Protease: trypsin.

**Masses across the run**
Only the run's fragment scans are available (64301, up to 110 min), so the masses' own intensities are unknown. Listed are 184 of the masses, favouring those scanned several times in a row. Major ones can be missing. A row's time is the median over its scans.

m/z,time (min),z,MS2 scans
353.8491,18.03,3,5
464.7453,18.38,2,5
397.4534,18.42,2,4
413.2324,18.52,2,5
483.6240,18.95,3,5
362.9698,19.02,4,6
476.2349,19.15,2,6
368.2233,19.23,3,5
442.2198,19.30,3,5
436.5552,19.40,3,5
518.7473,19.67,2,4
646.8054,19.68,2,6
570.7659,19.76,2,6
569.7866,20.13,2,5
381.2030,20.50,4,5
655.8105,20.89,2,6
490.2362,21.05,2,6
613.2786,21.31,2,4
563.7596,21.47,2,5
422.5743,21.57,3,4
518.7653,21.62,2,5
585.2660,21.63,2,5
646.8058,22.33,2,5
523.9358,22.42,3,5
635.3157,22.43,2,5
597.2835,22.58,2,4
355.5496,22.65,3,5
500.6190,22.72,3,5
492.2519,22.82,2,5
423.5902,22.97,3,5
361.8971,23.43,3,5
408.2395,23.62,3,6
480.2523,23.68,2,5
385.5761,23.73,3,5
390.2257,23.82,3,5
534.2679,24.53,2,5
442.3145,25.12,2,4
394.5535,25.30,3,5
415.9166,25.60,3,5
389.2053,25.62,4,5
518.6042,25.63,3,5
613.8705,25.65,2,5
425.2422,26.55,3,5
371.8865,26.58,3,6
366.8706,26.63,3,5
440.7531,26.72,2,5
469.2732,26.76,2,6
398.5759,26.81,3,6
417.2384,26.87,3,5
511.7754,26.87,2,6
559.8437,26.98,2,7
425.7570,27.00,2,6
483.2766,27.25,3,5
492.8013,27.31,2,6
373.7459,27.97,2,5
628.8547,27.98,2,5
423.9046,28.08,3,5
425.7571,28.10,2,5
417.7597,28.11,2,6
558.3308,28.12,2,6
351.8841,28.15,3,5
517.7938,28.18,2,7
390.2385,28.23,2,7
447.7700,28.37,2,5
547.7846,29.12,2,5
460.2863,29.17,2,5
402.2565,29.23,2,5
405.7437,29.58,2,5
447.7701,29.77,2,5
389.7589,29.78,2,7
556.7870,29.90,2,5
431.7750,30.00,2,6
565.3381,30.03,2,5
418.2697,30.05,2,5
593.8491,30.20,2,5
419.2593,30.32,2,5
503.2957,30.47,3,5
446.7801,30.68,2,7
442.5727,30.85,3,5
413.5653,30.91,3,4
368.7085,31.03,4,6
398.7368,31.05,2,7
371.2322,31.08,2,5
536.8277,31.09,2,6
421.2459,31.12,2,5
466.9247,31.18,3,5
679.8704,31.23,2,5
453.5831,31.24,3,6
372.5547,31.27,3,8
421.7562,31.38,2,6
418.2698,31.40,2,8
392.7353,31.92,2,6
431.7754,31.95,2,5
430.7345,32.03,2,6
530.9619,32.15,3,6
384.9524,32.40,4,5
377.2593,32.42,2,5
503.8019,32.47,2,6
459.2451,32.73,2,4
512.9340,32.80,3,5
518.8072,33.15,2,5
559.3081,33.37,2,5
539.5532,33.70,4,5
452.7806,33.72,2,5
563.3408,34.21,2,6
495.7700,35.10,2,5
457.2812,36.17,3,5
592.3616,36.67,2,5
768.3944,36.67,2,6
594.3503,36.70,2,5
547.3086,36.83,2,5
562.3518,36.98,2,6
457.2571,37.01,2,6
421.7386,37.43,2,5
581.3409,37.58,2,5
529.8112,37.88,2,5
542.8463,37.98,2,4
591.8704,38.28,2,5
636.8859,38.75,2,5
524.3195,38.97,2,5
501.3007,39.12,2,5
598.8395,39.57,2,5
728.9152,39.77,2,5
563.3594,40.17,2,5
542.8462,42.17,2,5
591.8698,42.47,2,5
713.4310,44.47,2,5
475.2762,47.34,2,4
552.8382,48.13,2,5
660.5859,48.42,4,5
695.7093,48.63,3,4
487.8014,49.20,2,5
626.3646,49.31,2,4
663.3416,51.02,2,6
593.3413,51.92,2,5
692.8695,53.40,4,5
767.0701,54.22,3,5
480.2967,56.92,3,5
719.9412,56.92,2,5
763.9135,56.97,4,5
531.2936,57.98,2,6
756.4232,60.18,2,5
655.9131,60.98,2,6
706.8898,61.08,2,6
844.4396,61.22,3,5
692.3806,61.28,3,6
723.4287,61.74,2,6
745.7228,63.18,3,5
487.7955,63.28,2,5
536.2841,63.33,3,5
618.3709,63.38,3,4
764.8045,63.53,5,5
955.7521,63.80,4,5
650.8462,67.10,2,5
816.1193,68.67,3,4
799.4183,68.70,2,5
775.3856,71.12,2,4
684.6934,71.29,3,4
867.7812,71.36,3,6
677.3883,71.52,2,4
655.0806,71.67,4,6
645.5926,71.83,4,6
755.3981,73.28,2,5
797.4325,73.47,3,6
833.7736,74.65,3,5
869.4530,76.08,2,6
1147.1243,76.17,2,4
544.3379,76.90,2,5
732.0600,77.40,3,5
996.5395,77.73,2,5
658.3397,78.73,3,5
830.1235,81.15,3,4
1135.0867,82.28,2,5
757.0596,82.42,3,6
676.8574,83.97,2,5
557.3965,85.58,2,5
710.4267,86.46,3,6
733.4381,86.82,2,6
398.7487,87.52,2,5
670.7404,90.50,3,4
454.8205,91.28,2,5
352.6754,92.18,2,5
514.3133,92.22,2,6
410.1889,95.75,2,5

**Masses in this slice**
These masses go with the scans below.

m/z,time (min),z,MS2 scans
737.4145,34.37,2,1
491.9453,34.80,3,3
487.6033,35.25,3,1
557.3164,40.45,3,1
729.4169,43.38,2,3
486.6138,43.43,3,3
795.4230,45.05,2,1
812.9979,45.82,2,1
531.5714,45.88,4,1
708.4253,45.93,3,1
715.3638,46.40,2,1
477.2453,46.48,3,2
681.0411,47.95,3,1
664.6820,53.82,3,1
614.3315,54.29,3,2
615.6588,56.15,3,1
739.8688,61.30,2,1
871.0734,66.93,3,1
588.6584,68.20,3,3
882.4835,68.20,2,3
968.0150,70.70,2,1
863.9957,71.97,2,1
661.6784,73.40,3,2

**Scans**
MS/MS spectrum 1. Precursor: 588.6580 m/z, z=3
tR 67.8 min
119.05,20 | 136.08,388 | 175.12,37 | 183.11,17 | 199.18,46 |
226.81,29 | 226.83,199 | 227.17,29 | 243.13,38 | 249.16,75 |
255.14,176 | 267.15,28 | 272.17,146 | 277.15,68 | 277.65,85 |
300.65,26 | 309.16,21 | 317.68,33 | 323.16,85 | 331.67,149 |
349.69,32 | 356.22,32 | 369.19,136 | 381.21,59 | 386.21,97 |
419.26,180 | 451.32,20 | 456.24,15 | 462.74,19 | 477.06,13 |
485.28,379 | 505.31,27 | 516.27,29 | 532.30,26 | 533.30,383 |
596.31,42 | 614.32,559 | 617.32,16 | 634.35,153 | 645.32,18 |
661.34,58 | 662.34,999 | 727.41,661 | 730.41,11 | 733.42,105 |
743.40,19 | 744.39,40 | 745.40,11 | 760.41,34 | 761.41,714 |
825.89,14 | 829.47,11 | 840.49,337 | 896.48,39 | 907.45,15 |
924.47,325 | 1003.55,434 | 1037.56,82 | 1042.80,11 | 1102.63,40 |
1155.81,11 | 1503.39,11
Best candidate: (+304.21)-NNEVYLIEVNPR 99%
Fragment matches:
662.34  b3+
761.41  b4+
727.41  y6+
614.32  y5+
1003.55  y8+
136.08  Y immonium
533.30  b2+
485.28  y4+
840.49  y7+
924.47  b5+
419.26  b1+
255.14  y2-NH3+
634.35  a3+
272.17  y2+
369.19  y3-NH3+
733.42  a4+
386.21  y3+
1037.56  b6+
249.16  int(YL-CO)
277.15  int(YL)
199.18  int(LI-CO)
596.31  y5-H2O+
744.39  b4-NH3+
1102.63  y9+
896.48  a5+
243.13  int(IE)
175.12  y1+
356.22  int(LIE)
516.27  b2-NH3+
227.17  int(LI)
505.31  a2+
743.40  b4-H2O+
645.32  b3-NH3+
907.45  b5-NH3+
456.24  int(IEVN)

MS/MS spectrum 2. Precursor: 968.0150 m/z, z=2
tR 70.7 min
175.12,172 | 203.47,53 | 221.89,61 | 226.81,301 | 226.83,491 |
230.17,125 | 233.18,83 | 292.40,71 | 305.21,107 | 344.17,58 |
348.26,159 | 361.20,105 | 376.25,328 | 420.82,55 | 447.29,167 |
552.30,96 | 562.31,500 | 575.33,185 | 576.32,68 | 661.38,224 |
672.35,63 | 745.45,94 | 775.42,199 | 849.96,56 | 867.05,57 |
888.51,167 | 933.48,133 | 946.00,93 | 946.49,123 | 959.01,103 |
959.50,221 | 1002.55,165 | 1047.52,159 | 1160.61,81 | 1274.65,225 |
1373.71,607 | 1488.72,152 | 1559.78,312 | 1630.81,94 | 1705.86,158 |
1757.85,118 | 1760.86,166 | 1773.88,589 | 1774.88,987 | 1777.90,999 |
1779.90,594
Best candidate: (+304.21)-AADVNLNTQELTWR 99%
Fragment matches:
1373.71  y11+
562.31  b3+
376.25  b1+
1559.78  y13+
1274.65  y10+
661.38  b4+
959.50  prec-NH3++
775.42  b5+
575.33  y4+
175.12  y1+
447.29  b2+
888.51  b6+
1002.55  b7+
348.26  a1+
1047.52  y8+
1488.72  y12+
933.48  y7+
305.21  cleaved tag
361.20  y2+
959.01  prec-H2O++
1160.61  y9+
344.17  y2-NH3+

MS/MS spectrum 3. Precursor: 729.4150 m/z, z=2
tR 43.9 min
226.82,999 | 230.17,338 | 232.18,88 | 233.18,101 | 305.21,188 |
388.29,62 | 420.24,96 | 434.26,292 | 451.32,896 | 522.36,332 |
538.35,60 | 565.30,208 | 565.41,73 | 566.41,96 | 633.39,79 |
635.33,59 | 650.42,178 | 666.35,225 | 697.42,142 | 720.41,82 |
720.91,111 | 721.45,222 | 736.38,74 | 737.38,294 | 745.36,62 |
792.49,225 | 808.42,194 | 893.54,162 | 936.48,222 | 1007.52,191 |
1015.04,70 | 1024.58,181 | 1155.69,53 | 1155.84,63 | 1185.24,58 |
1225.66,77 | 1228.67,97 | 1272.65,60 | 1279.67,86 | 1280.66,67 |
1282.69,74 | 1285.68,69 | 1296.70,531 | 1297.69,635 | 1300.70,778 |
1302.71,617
Best candidate: (+304.21)-EMTAAQAK(+304.21) 99%
Fragment matches:
451.32  y1+
522.36  y2+
737.38  b4+
434.26  b1+
792.49  y5+
666.35  b3+
936.48  b6+
721.45  y4+
565.30  b2+
808.42  b5+
1007.52  b7+
305.21  cleaved tag
1024.58  y7+
650.42  y3+
893.54  y6+
720.91  prec-NH3++
720.41  prec-H2O++
633.39  y3-NH3+

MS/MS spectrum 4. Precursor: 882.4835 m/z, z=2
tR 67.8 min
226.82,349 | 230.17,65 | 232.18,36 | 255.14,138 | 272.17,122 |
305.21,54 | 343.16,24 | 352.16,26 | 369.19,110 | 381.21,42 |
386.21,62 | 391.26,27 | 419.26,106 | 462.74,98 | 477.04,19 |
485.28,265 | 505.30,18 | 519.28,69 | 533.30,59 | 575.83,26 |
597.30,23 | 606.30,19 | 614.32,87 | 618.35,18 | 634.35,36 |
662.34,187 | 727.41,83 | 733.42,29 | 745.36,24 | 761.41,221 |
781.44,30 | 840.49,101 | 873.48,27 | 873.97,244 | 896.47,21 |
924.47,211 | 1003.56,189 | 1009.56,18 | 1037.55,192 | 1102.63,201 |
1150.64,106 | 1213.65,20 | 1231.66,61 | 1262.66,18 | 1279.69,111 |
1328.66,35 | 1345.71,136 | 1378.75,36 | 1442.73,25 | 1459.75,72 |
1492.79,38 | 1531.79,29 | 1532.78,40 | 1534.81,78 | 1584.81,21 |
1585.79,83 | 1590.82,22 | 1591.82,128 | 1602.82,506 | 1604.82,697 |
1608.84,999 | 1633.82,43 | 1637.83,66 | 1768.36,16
Same neutral mass as scan 1, in a different charge state and at about the same time. The peaks in common include that scan's y2+, y3+, y4+, y5+, y6+, y7+, y8+ and y9+.
Best candidate: (+304.21)-NNEVYLIEVNPR 99%
Fragment matches:
485.28  y4+
873.97  prec-NH3++
761.41  b4+
924.47  b5+
1102.63  y9+
1037.55  b6+
1003.56  y8+
662.34  b3+
255.14  y2-NH3+
1345.71  y11+
272.17  y2+
1279.69  b8+
369.19  y3-NH3+
419.26  b1+
1150.64  b7+
840.49  y7+
614.32  y5+
727.41  y6+
519.28  int(YLIE)
386.21  y3+
1231.66  y10+
533.30  b2+
305.21  cleaved tag
1492.79  b10+
634.35  a3+
1378.75  b9+
391.26  a1+
873.48  prec-H2O++
343.16  int(NEV)
597.30  y5-NH3+
1213.65  y10-H2O+
505.30  a2+
1009.56  a6+
1262.66  b8-NH3+

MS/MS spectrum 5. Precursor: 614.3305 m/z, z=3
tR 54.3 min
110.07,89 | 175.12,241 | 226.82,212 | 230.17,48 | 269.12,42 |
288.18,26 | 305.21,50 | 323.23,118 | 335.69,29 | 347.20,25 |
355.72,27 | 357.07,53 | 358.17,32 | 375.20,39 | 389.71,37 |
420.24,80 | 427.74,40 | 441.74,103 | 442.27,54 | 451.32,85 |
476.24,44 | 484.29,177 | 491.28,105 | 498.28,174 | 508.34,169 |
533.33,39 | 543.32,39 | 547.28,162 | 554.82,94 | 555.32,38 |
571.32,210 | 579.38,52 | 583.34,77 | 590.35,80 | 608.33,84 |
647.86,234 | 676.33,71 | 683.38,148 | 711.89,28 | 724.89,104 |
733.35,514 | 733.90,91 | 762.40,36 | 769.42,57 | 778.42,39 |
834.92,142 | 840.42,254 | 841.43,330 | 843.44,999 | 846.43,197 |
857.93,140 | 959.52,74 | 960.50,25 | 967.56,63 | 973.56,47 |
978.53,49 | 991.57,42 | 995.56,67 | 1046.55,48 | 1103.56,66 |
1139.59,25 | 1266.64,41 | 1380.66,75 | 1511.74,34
Best candidate: (+304.21)-RNYGSLIGEATAER 99%
Fragment matches:
733.35  y7+
175.12  y1+
647.86  b9++
846.43  y8+
498.28  b6++
547.28  y5+
683.38  b10++
724.89  b11-H2O++
441.74  b5++
554.82  b7++
733.90  b11++
608.33  prec-H2O+++
583.34  b8++
1380.66  y13+
959.52  y9+
676.33  y6+
995.56  b6+
1103.56  y11+
967.56  a6+
769.42  b12++
305.21  cleaved tag
978.53  b6-NH3+
1046.55  y10+
476.24  y4+
1266.64  y12+
778.42  b4-NH3+
375.20  y3+
389.71  b4-NH3++
358.17  y3-NH3+
288.18  b2++

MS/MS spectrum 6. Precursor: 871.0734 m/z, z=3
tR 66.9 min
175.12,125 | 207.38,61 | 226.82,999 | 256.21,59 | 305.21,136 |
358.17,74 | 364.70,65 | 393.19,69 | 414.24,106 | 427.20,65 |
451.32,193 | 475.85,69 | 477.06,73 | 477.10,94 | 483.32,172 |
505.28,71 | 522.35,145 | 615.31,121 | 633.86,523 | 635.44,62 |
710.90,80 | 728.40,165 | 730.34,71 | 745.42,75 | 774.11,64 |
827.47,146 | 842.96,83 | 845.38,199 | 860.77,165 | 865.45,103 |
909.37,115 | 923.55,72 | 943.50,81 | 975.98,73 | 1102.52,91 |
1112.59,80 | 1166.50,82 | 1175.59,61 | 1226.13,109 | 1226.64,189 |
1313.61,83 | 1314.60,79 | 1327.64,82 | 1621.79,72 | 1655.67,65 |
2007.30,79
Best candidate: (+304.21)-YM(+15.99)LVDGQGNFGSIDGDSAAAM(+15.99)R 90%
Fragment matches:
845.38  y9-CH4SO+
728.40  b3+
827.47  b4+
305.21  cleaved tag
175.12  y1+
615.31  b2+
909.37  y9+
1102.52  y12-CH4SO+
1166.50  y12+
730.34  y8-CH4SO+
393.19  y3+

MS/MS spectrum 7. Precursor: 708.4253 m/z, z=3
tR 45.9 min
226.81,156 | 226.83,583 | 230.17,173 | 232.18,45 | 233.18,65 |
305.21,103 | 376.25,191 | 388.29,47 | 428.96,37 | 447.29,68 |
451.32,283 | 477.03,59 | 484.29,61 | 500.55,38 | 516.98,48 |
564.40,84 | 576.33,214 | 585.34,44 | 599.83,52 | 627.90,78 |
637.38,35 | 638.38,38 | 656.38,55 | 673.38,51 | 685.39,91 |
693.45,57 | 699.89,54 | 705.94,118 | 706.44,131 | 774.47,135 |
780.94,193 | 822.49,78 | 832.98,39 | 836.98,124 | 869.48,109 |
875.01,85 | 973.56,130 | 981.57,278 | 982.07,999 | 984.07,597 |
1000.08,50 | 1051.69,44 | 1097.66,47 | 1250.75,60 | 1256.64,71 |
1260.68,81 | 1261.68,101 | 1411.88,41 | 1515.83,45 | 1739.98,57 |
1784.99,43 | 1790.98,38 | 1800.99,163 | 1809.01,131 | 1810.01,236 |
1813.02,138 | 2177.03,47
Best candidate: (+304.21)-AAEHGVK(+304.21)EEIK(+304.21) 99%
Fragment matches:
451.32  y1+
576.33  b3+
376.25  b1+
774.47  y8++
706.44  y7++ iso1
836.98  b10++
705.94  y7++
869.48  b6+
305.21  cleaved tag
564.40  y2+
627.90  y5++
822.49  y4+
447.29  b2+
693.45  y3+

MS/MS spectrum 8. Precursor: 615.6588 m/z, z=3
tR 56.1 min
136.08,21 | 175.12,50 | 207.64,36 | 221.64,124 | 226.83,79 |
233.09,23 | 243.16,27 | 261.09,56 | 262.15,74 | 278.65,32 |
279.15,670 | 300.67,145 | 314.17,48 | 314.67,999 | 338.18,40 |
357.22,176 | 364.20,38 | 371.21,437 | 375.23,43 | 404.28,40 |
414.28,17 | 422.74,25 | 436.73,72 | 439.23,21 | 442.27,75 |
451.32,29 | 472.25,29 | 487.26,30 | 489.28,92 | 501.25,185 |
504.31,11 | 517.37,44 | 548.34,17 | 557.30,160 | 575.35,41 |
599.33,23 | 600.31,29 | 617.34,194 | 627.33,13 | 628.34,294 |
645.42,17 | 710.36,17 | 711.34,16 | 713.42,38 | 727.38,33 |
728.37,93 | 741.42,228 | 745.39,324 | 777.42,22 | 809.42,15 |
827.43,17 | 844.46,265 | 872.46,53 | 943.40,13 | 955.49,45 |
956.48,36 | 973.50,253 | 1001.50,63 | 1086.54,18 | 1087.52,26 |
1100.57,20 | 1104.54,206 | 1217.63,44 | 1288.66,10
Best candidate: (+304.21)-HDALMEVQQNISR 99%
Fragment matches:
314.67  b3++
279.15  b2++
371.21  b4++
745.39  y6+
628.34  b3+
844.46  y7+
973.50  y8+
741.42  b4+
1104.54  y9+
617.34  y5+
501.25  b6++
557.30  b2+
221.64  b1++
728.37  y6-NH3+
489.28  y4+
442.27  b1+
262.15  y2+
436.73  b5++
1001.50  b6+
261.09  int(ME)
872.46  b5+
175.12  y1+
955.49  y8-H2O+
1217.63  y10+
375.23  y3+
364.20  y6-H2O++
713.42  a4+
956.48  y8-NH3+
727.38  y6-H2O+
487.26  y8++
600.31  y5-NH3+
472.25  y4-NH3+
1087.52  y9-NH3+
422.74  y7++
233.09  int(ME-CO)
599.33  y5-H2O+
1100.57  b7+
1086.54  y9-H2O+
414.28  a1+
827.43  y7-NH3+
1288.66  y11+

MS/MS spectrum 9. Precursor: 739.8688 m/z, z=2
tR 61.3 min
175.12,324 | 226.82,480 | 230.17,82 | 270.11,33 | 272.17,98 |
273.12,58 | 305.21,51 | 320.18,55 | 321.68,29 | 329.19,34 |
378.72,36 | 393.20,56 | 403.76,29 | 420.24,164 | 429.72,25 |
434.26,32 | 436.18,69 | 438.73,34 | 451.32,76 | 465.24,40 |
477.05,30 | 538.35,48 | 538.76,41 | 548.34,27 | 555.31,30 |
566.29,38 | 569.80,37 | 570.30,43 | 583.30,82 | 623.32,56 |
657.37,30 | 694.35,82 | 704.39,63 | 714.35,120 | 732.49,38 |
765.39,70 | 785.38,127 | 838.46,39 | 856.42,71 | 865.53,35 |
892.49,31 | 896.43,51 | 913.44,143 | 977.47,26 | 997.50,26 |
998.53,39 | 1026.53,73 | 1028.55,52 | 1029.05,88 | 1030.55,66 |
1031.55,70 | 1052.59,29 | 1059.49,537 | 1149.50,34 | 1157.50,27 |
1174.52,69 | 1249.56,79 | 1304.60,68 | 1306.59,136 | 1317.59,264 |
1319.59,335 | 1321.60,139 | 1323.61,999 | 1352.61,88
Best candidate: (+304.21)-DYMAAGLYDR 99%
Fragment matches:
1059.49  y9+
175.12  y1+
420.24  b1+
913.44  b6+
785.38  b4+
714.35  b3+
694.35  y6+
583.30  b2+
1026.53  b7+
856.42  b5+
765.39  y7+
436.18  y3-NH3+
273.12  y2-NH3+
623.32  y5+
896.43  y8+
305.21  cleaved tag
998.53  a7+
566.29  y4+
555.31  a2+

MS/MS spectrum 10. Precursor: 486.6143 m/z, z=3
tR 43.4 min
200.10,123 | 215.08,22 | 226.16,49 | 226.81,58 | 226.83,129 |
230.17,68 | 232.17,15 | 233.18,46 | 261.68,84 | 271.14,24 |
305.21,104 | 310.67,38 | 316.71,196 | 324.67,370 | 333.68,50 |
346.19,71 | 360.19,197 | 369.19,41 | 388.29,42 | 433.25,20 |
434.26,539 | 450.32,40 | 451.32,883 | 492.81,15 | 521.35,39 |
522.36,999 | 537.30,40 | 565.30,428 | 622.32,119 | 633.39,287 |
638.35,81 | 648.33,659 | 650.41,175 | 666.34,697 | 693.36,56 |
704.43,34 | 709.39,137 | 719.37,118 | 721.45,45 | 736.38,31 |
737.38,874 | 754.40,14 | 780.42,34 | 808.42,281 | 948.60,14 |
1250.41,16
Same neutral mass as scan 3, at another charge and at about the same time. Shared peaks include that scan's b2+, b3+, b4+, b5+, y1+, y2+, y3+ and y4+.
Best candidate: (+304.21)-EMTAAQAK(+304.21) 99%
Fragment matches:
522.36  y2+
451.32  y1+
737.38  b4+
666.34  b3+
648.33  b3-H2O+
434.26  b1+
565.30  b2+
633.39  y3-NH3+
808.42  b5+
650.41  y3+
709.39  a4+
200.10  int(AQ)
719.37  b4-H2O+
305.21  cleaved tag
261.68  y2++
638.35  a3+
226.16  y1++
721.45  y4+
537.30  a2+
704.43  y4-NH3+
780.42  a5+
271.14  int(AAQ)

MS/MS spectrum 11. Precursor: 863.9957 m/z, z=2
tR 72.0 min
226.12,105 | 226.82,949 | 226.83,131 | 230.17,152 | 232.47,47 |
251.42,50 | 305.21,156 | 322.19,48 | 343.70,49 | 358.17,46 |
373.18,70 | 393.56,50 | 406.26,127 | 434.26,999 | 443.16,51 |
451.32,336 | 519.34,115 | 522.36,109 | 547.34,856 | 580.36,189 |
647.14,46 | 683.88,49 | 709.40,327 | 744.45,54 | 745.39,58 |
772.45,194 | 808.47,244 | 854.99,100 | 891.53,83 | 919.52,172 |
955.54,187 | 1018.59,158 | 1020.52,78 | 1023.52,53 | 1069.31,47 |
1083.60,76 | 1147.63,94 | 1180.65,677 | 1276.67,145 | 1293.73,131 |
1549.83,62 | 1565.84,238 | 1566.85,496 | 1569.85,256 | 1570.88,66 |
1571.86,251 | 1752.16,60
Best candidate: (+304.21)-ELPQFVEEK(+304.21) 99%
Fragment matches:
434.26  b1+
547.34  b2+
1180.65  y7+
451.32  y1+
709.40  y3+
808.47  y4+
772.45  b4+
580.36  y2+
955.54  y5+
919.52  b5+
1018.59  b6+
305.21  cleaved tag
1276.67  b8+
1293.73  y8+
406.26  a1+
519.34  a2+
226.12  int(PQ)
854.99  prec-H2O++
1147.63  b7+
891.53  a5+
1083.60  y6+
373.18  int(PQF)
744.45  a4+

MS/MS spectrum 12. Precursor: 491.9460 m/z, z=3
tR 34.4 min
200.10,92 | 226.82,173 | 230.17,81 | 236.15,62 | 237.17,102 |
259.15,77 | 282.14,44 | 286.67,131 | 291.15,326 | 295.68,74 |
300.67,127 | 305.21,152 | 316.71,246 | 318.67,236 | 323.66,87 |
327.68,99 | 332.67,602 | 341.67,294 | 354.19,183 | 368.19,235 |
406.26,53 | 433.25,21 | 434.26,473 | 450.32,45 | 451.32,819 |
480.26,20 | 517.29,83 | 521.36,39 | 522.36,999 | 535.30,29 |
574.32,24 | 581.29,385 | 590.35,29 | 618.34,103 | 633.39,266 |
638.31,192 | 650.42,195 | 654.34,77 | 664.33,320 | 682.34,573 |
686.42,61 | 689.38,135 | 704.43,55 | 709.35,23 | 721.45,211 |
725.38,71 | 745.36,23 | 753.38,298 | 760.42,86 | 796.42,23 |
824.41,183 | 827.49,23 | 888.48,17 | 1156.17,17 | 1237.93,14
Relative to scan 10, this peptide measures about 16.00 Da heavier. Shared peaks include scan 10's b1+, y1+, y2+, y3+ and y4+. Moved by the same mass: scan 10's b2+ to 581.29, b3+ to 682.34, b4+ to 753.38, b5+ to 824.41.
Best candidate: (+304.21)-EM(+15.99)TAAQAK(+304.21) 99%
Fragment matches:
522.36  y2+
451.32  y1+
682.34  b3+
434.26  b1+
581.29  b2+
664.33  b3-H2O+
753.38  b4+
633.39  y3-NH3+
721.45  y4+
650.42  y3+
824.41  b5+
305.21  cleaved tag
689.38  b4-CH4SO+
618.34  b3-CH4SO+
200.10  int(AQ)
760.42  b5-CH4SO+
517.29  b2-CH4SO+
654.34  a3+
725.38  a4+
704.43  y4-NH3+
406.26  a1+
796.42  a5+
888.48  b6-CH4SO+

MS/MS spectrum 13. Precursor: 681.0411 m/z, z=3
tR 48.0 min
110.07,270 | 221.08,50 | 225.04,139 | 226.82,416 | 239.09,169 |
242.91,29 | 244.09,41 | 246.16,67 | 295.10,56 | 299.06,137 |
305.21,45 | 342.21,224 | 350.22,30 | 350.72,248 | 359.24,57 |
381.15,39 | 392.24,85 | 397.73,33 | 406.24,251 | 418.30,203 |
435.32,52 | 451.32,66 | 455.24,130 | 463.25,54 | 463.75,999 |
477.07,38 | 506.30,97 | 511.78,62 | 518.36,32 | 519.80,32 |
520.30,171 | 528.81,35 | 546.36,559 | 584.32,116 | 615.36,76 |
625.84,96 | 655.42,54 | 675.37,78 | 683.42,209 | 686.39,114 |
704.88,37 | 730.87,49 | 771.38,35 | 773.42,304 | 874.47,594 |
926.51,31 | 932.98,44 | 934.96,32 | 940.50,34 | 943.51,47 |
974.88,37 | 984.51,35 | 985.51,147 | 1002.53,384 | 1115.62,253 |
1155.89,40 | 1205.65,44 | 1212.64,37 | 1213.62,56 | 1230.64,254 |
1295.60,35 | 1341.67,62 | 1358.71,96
Best candidate: (+304.21)-LQHQDLQTSAQQIAR 99%
Fragment matches:
463.75  b5++
874.47  y8+
546.36  b2+
1002.53  y9+
773.42  y7+
110.07  H immonium
1230.64  y11+
1115.62  y10+
406.24  b4++
342.21  b3++
683.42  b3+
418.30  b1+
520.30  b6++
985.51  y9-NH3+
455.24  b5-NH3++
584.32  b7++
686.39  y6+
1358.71  y12+
625.84  b8-H2O++
675.37  prec-NH3+++
615.36  y5+
246.16  y2+
511.78  b6-NH3++
1341.67  y12-NH3+
359.24  y3+
1213.62  y11-NH3+
655.42  a3+
305.21  cleaved tag
244.09  int(QD)
381.15  int(HQD)
1212.64  y11-H2O+
704.88  b10-H2O++
984.51  y9-H2O+
397.73  b4-NH3++
518.36  a2+
926.51  b5+

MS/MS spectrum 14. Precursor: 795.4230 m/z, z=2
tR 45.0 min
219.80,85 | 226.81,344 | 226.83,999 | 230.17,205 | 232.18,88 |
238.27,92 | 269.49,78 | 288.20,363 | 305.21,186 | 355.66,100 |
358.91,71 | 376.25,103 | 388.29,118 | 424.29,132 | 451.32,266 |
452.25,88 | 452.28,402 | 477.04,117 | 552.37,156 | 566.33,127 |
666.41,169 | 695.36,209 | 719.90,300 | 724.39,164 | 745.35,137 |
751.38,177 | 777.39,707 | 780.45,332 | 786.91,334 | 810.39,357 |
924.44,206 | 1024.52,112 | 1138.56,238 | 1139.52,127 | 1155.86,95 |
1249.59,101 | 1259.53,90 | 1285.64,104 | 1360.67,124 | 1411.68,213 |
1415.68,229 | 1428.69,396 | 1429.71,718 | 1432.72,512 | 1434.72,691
Best candidate: (+304.21)-FNEDNNTK(+304.21) 99%
Fragment matches:
452.28  b1+
810.39  b4+
786.91  prec-NH3++
780.45  y4+
451.32  y1+
1138.56  y7+
695.36  b3+
924.44  b5+
305.21  cleaved tag
666.41  y3+
552.37  y2+
424.29  a1+
566.33  b2+
1139.52  b7+
1024.52  y6+

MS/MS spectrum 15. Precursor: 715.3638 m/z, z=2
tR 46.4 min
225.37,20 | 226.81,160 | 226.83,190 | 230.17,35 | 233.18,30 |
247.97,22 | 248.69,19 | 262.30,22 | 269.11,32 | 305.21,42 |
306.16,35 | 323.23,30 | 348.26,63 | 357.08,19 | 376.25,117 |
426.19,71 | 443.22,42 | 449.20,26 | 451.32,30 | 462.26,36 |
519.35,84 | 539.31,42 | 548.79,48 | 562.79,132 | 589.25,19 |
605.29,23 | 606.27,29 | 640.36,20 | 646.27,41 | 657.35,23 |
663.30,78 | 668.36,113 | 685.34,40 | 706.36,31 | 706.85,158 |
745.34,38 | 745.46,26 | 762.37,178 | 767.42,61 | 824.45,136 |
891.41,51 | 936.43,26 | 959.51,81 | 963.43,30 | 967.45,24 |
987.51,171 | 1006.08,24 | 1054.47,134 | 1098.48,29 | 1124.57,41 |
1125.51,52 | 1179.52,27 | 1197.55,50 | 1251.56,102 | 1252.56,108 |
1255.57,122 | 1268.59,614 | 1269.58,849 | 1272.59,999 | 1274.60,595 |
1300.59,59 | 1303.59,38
Best candidate: (+304.21)-AYEVGYHMR 99%
Fragment matches:
762.37  y6+
987.51  b6+
706.85  prec-NH3++
824.45  b5+
1054.47  y8+
562.79  b7++
376.25  b1+
668.36  b3+
959.51  a6+
663.30  y5+
426.19  y3-NH3+
348.26  a1+
767.42  b4+
891.41  y7+
539.31  b2+
305.21  cleaved tag
443.22  y3+
646.27  y5-NH3+
1124.57  b7+
745.34  y6-NH3+
306.16  y2+
706.36  prec-H2O++
449.20  int(YEVG)
640.36  a3+
589.25  y4-NH3+

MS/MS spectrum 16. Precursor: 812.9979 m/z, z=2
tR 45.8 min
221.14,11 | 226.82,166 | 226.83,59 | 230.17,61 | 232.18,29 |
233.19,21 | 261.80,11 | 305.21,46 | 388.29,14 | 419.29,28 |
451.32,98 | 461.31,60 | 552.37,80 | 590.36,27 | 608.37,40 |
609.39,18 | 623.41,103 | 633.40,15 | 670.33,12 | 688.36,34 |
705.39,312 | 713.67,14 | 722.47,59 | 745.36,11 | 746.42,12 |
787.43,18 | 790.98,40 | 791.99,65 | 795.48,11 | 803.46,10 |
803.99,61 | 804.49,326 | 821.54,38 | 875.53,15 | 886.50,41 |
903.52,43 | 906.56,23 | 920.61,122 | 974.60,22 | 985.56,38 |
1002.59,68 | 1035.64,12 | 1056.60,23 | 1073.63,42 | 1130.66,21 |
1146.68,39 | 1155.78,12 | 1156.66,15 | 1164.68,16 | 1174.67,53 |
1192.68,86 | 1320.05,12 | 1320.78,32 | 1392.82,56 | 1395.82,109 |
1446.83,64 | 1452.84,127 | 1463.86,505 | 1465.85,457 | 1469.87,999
Best candidate: (+304.21)-REDVVVATK(+304.21) 99%
Fragment matches:
804.49  prec-NH3++
705.39  b3+
920.61  y6+
623.41  y3+
451.32  y1+
552.37  y2+
1002.59  b6+
803.99  prec-H2O++
461.31  b1+
722.47  y4+
1174.67  b8+
305.21  cleaved tag
903.52  b5+
1073.63  b7+
886.50  b5-NH3+
1146.68  y8-H2O+
821.54  y5+
985.56  b6-NH3+
688.36  b3-NH3+
590.36  b2+
1056.60  b7-NH3+
974.60  a6+
787.43  b4-NH3+
1164.68  y8+
1156.66  b8-H2O+
875.53  a5+
1035.64  y7+

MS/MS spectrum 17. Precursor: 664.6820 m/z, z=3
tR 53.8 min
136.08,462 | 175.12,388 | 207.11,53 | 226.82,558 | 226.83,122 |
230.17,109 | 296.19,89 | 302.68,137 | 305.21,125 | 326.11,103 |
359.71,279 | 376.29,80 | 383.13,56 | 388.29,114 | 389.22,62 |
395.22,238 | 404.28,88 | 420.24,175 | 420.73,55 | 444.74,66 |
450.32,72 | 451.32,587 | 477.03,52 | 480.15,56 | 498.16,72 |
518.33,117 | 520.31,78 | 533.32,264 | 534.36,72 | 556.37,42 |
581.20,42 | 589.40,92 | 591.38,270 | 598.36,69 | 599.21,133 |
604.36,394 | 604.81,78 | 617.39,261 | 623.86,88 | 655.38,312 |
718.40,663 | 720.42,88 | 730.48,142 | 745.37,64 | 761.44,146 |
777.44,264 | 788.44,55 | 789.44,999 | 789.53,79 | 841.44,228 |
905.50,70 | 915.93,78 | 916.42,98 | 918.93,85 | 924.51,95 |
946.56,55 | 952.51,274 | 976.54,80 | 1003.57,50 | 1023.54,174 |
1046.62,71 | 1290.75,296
Best candidate: (+304.21)-DLANAYAQGEGM(+15.99)K(+304.21) 99%
Fragment matches:
789.44  b5+
718.40  b4+
451.32  y1+
136.08  Y immonium
604.36  b3+
655.38  y3+
952.51  b6+
591.38  y3-CH4SO+
777.44  y5-CH4SO+
533.32  b2+
841.44  y5+
420.24  b1+
1023.54  b7+
761.44  a5+
305.21  cleaved tag
924.51  a6+
720.42  y4-CH4SO+
976.54  y7-CH4SO+
534.36  y2-CH4SO+
905.50  y6-CH4SO+
598.36  y2+

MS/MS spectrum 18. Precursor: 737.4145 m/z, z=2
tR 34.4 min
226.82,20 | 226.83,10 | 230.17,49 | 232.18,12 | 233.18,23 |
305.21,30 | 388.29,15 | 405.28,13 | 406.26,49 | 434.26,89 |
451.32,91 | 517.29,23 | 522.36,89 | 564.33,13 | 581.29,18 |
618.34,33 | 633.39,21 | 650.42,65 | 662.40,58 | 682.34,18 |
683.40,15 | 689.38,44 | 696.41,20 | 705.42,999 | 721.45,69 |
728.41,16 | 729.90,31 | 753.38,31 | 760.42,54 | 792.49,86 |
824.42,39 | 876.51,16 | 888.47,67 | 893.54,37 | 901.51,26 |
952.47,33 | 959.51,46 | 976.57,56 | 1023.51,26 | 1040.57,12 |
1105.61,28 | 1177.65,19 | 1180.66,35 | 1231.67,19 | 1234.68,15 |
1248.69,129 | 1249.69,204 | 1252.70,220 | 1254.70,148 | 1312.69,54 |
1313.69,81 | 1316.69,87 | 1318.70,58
Same neutral mass as scan 12, in a different charge state and at about the same time. Shared peaks include that scan's b2+, b3+, b4+, b5+, y1+, y2+, y3+ and y4+.
Best candidate: (+304.21)-EM(+15.99)TAAQAK(+304.21) 99%
Fragment matches:
705.42  prec-CH4SO++
451.32  y1+
434.26  b1+
522.36  y2+
792.49  y5+
721.45  y4+
888.47  b6-CH4SO+
650.42  y3+
976.57  y7-CH4SO+
760.42  b5-CH4SO+
406.26  a1+
959.51  b7-CH4SO+
689.38  b4-CH4SO+
824.42  b5+
893.54  y6+
952.47  b6+
618.34  b3-CH4SO+
753.38  b4+
305.21  cleaved tag
1023.51  b7+
517.29  b2-CH4SO+
633.39  y3-NH3+
682.34  b3+
581.29  b2+
728.41  prec-H2O++
876.51  y6-NH3+
1040.57  y7+

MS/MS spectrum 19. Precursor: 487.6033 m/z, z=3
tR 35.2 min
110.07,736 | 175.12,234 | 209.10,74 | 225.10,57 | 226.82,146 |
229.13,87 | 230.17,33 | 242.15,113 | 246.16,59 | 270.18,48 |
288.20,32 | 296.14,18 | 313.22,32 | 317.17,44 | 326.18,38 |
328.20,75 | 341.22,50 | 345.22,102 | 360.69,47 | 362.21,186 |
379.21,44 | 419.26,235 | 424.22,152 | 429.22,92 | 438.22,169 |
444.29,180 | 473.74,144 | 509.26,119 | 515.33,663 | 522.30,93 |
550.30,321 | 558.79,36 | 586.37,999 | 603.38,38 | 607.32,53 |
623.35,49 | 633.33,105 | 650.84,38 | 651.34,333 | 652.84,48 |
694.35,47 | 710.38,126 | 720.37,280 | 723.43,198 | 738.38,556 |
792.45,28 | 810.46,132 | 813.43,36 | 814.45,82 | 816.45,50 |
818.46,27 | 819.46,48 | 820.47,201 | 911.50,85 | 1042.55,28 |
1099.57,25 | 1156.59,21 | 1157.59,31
Best candidate: (+304.21)-GGMTSHAAVVAR 99%
Fragment matches:
586.37  y6+
110.07  H immonium
515.33  y5+
738.38  b5+
651.34  b4+
550.30  b3+
720.37  b5-H2O+
419.26  b2+
175.12  y1+
723.43  y7+
362.21  y7++
444.29  y4+
438.22  b6++
473.74  b7++
810.46  y8+
710.38  a5+
509.26  b8++
242.15  int(AAV)
633.33  b4-H2O+
345.22  y3+
522.30  a3+
429.22  b6-H2O++
229.13  y2-NH3+
911.50  y9+
328.20  y3-NH3+
209.10  int(HA)
246.16  y2+
225.10  int(SH)
341.22  int(AAVV)
623.35  a4+
270.18  int(AVV)
379.21  int(HAAV)
558.79  b9++
792.45  y8-H2O+
1042.55  y10+
1099.57  y11+
296.14  int(SHA)

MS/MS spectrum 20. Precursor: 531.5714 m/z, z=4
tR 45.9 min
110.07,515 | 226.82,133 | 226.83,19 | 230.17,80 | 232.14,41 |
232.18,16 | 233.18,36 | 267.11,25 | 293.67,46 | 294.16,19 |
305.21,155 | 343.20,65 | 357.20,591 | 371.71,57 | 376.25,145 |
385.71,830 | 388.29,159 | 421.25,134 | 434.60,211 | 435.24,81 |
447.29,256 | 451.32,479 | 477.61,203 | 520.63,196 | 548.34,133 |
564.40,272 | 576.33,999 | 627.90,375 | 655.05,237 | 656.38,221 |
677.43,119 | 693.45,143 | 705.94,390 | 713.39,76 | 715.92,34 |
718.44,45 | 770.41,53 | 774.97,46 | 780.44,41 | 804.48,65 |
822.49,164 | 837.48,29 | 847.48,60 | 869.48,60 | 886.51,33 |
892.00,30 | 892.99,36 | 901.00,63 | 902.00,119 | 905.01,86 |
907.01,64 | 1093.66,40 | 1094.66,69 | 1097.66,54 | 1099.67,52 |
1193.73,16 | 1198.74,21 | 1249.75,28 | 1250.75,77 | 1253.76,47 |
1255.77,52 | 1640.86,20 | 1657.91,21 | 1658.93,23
Same neutral mass as scan 7, in a different charge state and at about the same time. Shared peaks include that scan's b3+, b6+, y1+, y2+, y3+, y4+, y5++ and y7++.
Best candidate: (+304.21)-AAEHGVK(+304.21)EEIK(+304.21) 99%
Fragment matches:
576.33  b3+
385.71  b5++
357.20  b4++
110.07  H immonium
451.32  y1+
705.94  y7++
627.90  y5++
564.40  y2+
447.29  b2+
434.60  b7+++
477.61  b8+++
520.63  b9+++
822.49  y4+
305.21  cleaved tag
376.25  b1+
693.45  y3+
548.34  a3+
677.43  y6++
435.24  b6++
713.39  b4+
804.48  y4-H2O+
869.48  b6+
770.41  b5+
718.44  int(GVK(+304.21)E)
780.44  b9++
715.92  b8++
267.11  int(EH)
294.16  int(HGV)

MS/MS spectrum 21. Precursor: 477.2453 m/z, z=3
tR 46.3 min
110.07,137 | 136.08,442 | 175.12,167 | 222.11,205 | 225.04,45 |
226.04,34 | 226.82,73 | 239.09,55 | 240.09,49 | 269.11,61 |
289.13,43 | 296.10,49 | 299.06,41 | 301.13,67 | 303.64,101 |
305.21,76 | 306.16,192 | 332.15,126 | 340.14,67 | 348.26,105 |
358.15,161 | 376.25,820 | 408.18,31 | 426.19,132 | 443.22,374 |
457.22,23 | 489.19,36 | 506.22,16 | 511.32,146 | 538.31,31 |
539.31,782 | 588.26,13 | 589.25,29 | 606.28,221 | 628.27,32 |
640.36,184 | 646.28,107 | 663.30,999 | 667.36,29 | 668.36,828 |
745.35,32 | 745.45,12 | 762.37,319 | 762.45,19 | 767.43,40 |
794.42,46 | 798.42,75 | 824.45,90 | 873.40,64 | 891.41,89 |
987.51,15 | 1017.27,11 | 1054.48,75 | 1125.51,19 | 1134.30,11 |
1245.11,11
The same neutral mass as scan 15, at another charge and at about the same time. Shared peaks include scan 15's b5+, b6+, y2+, y3+, y5+, y6+, y7+ and y8+.
Best candidate: (+304.21)-AYEVGYHMR 99%
Fragment matches:
663.30  y5+
668.36  b3+
376.25  b1+
539.31  b2+
136.08  Y immonium
443.22  y3+
762.37  y6+
606.28  y4+
222.11  y3++
306.16  y2+
640.36  a3+
175.12  y1+
358.15  int(GYH)
511.32  a2+
110.07  H immonium
426.19  y3-NH3+
332.15  y5++
646.28  y5-NH3+
348.26  a1+
303.64  y4++
824.45  b5+
891.41  y7+
305.21  cleaved tag
1054.48  y8+
301.13  int(YH)
873.40  y7-H2O+
269.11  int(HM)
289.13  y2-NH3+
767.43  b4+
489.19  int(GYHM)
745.35  y6-NH3+
589.25  y4-NH3+
457.22  int(VGYH)
987.51  b6+

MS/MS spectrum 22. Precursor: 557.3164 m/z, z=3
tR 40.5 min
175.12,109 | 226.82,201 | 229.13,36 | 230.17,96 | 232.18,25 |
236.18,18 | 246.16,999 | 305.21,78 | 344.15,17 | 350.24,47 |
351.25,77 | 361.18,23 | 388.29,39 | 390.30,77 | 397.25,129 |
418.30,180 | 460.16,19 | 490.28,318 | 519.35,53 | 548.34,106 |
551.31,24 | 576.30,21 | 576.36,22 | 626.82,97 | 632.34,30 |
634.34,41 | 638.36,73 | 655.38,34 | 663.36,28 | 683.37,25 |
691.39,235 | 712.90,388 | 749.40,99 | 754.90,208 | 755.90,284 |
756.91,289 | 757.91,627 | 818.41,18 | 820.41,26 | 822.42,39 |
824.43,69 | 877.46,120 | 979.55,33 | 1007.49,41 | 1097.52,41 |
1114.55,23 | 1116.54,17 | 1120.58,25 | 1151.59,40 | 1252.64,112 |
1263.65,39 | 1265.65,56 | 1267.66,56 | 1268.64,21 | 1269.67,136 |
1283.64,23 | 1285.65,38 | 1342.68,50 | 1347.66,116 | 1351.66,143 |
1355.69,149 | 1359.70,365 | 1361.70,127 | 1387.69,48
Best candidate: (+304.21)-ITGDADK(+304.21)DAR 99%
Fragment matches:
246.16  y2+
712.90  b8++
490.28  y6++
691.39  b4+
418.30  b1+
397.25  y4++
877.46  b6+
1252.64  y9+
175.12  y1+
548.34  int(DK(+304.21))
626.82  y9++
305.21  cleaved tag
390.30  a1+
519.35  b2+
1151.59  y8+
229.13  y2-NH3+
655.38  b7++
979.55  y6+
551.31  prec-H2O+++
361.18  y3+
576.36  b3+
576.30  y8++
344.15  y3-NH3+

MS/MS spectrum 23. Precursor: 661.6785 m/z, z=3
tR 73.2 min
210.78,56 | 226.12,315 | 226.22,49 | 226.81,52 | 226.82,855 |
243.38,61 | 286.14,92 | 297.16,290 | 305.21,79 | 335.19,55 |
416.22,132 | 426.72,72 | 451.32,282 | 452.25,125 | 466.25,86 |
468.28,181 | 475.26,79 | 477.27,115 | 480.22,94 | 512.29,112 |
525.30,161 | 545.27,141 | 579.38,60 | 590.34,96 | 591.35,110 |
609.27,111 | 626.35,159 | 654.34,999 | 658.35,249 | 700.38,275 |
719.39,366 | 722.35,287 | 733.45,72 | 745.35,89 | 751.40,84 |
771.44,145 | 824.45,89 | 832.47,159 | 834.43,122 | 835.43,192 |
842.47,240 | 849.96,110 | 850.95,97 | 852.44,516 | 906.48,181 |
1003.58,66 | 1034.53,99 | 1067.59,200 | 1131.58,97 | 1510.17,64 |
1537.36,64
Best candidate: (+304.21)-YGEPTPQALLESAM(+15.99)R 99%
Fragment matches:
654.34  b3+
852.44  b5+
297.16  int(PQA)
722.35  y6+
658.35  y6-CH4SO+
842.47  y8-CH4SO+
1067.59  y10-CH4SO+
835.43  y7+
906.48  y8+
468.28  b1+
525.30  b2+
626.35  a3+
771.44  y7-CH4SO+
545.27  y5-CH4SO+
416.22  y4-CH4SO+
834.43  b5-H2O+
609.27  y5+
1034.53  y9+
1131.58  y10+
480.22  y4+
824.45  a5+
751.40  b4+
305.21  cleaved tag
Probably mixed in: (+304.21)-DGIELLGLEPENK(+304.21)DIHSR (4+), giving b2+ 477.27, y4+ 512.29, b3+ 590.34, b4+ 719.39, b5+ 832.47

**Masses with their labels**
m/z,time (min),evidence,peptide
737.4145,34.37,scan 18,(+304.21)-EM(+15.99)TAAQAK(+304.21)
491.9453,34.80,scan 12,(+304.21)-EM(+15.99)TAAQAK(+304.21)
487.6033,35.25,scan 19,(+304.21)-GGMTSHAAVVAR
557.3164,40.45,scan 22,(+304.21)-ITGDADK(+304.21)DAR
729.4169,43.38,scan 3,(+304.21)-EMTAAQAK(+304.21)
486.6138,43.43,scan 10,(+304.21)-EMTAAQAK(+304.21)
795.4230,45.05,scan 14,(+304.21)-FNEDNNTK(+304.21)
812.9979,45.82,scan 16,(+304.21)-REDVVVATK(+304.21)
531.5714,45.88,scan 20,(+304.21)-AAEHGVK(+304.21)EEIK(+304.21)
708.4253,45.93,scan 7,(+304.21)-AAEHGVK(+304.21)EEIK(+304.21)
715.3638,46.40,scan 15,(+304.21)-AYEVGYHMR
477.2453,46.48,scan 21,(+304.21)-AYEVGYHMR
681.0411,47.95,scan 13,(+304.21)-LQHQDLQTSAQQIAR
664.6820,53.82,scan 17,(+304.21)-DLANAYAQGEGM(+15.99)K(+304.21)
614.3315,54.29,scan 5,(+304.21)-RNYGSLIGEATAER
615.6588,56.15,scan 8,(+304.21)-HDALMEVQQNISR
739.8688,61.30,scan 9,(+304.21)-DYMAAGLYDR
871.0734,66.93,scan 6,(+304.21)-YM(+15.99)LVDGQGNFGSIDGDSAAAM(+15.99)R
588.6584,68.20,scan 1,(+304.21)-NNEVYLIEVNPR
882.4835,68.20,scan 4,(+304.21)-NNEVYLIEVNPR
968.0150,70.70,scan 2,(+304.21)-AADVNLNTQELTWR
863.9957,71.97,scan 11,(+304.21)-ELPQFVEEK(+304.21)
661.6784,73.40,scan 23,(+304.21)-YGEPTPQALLESAM(+15.99)R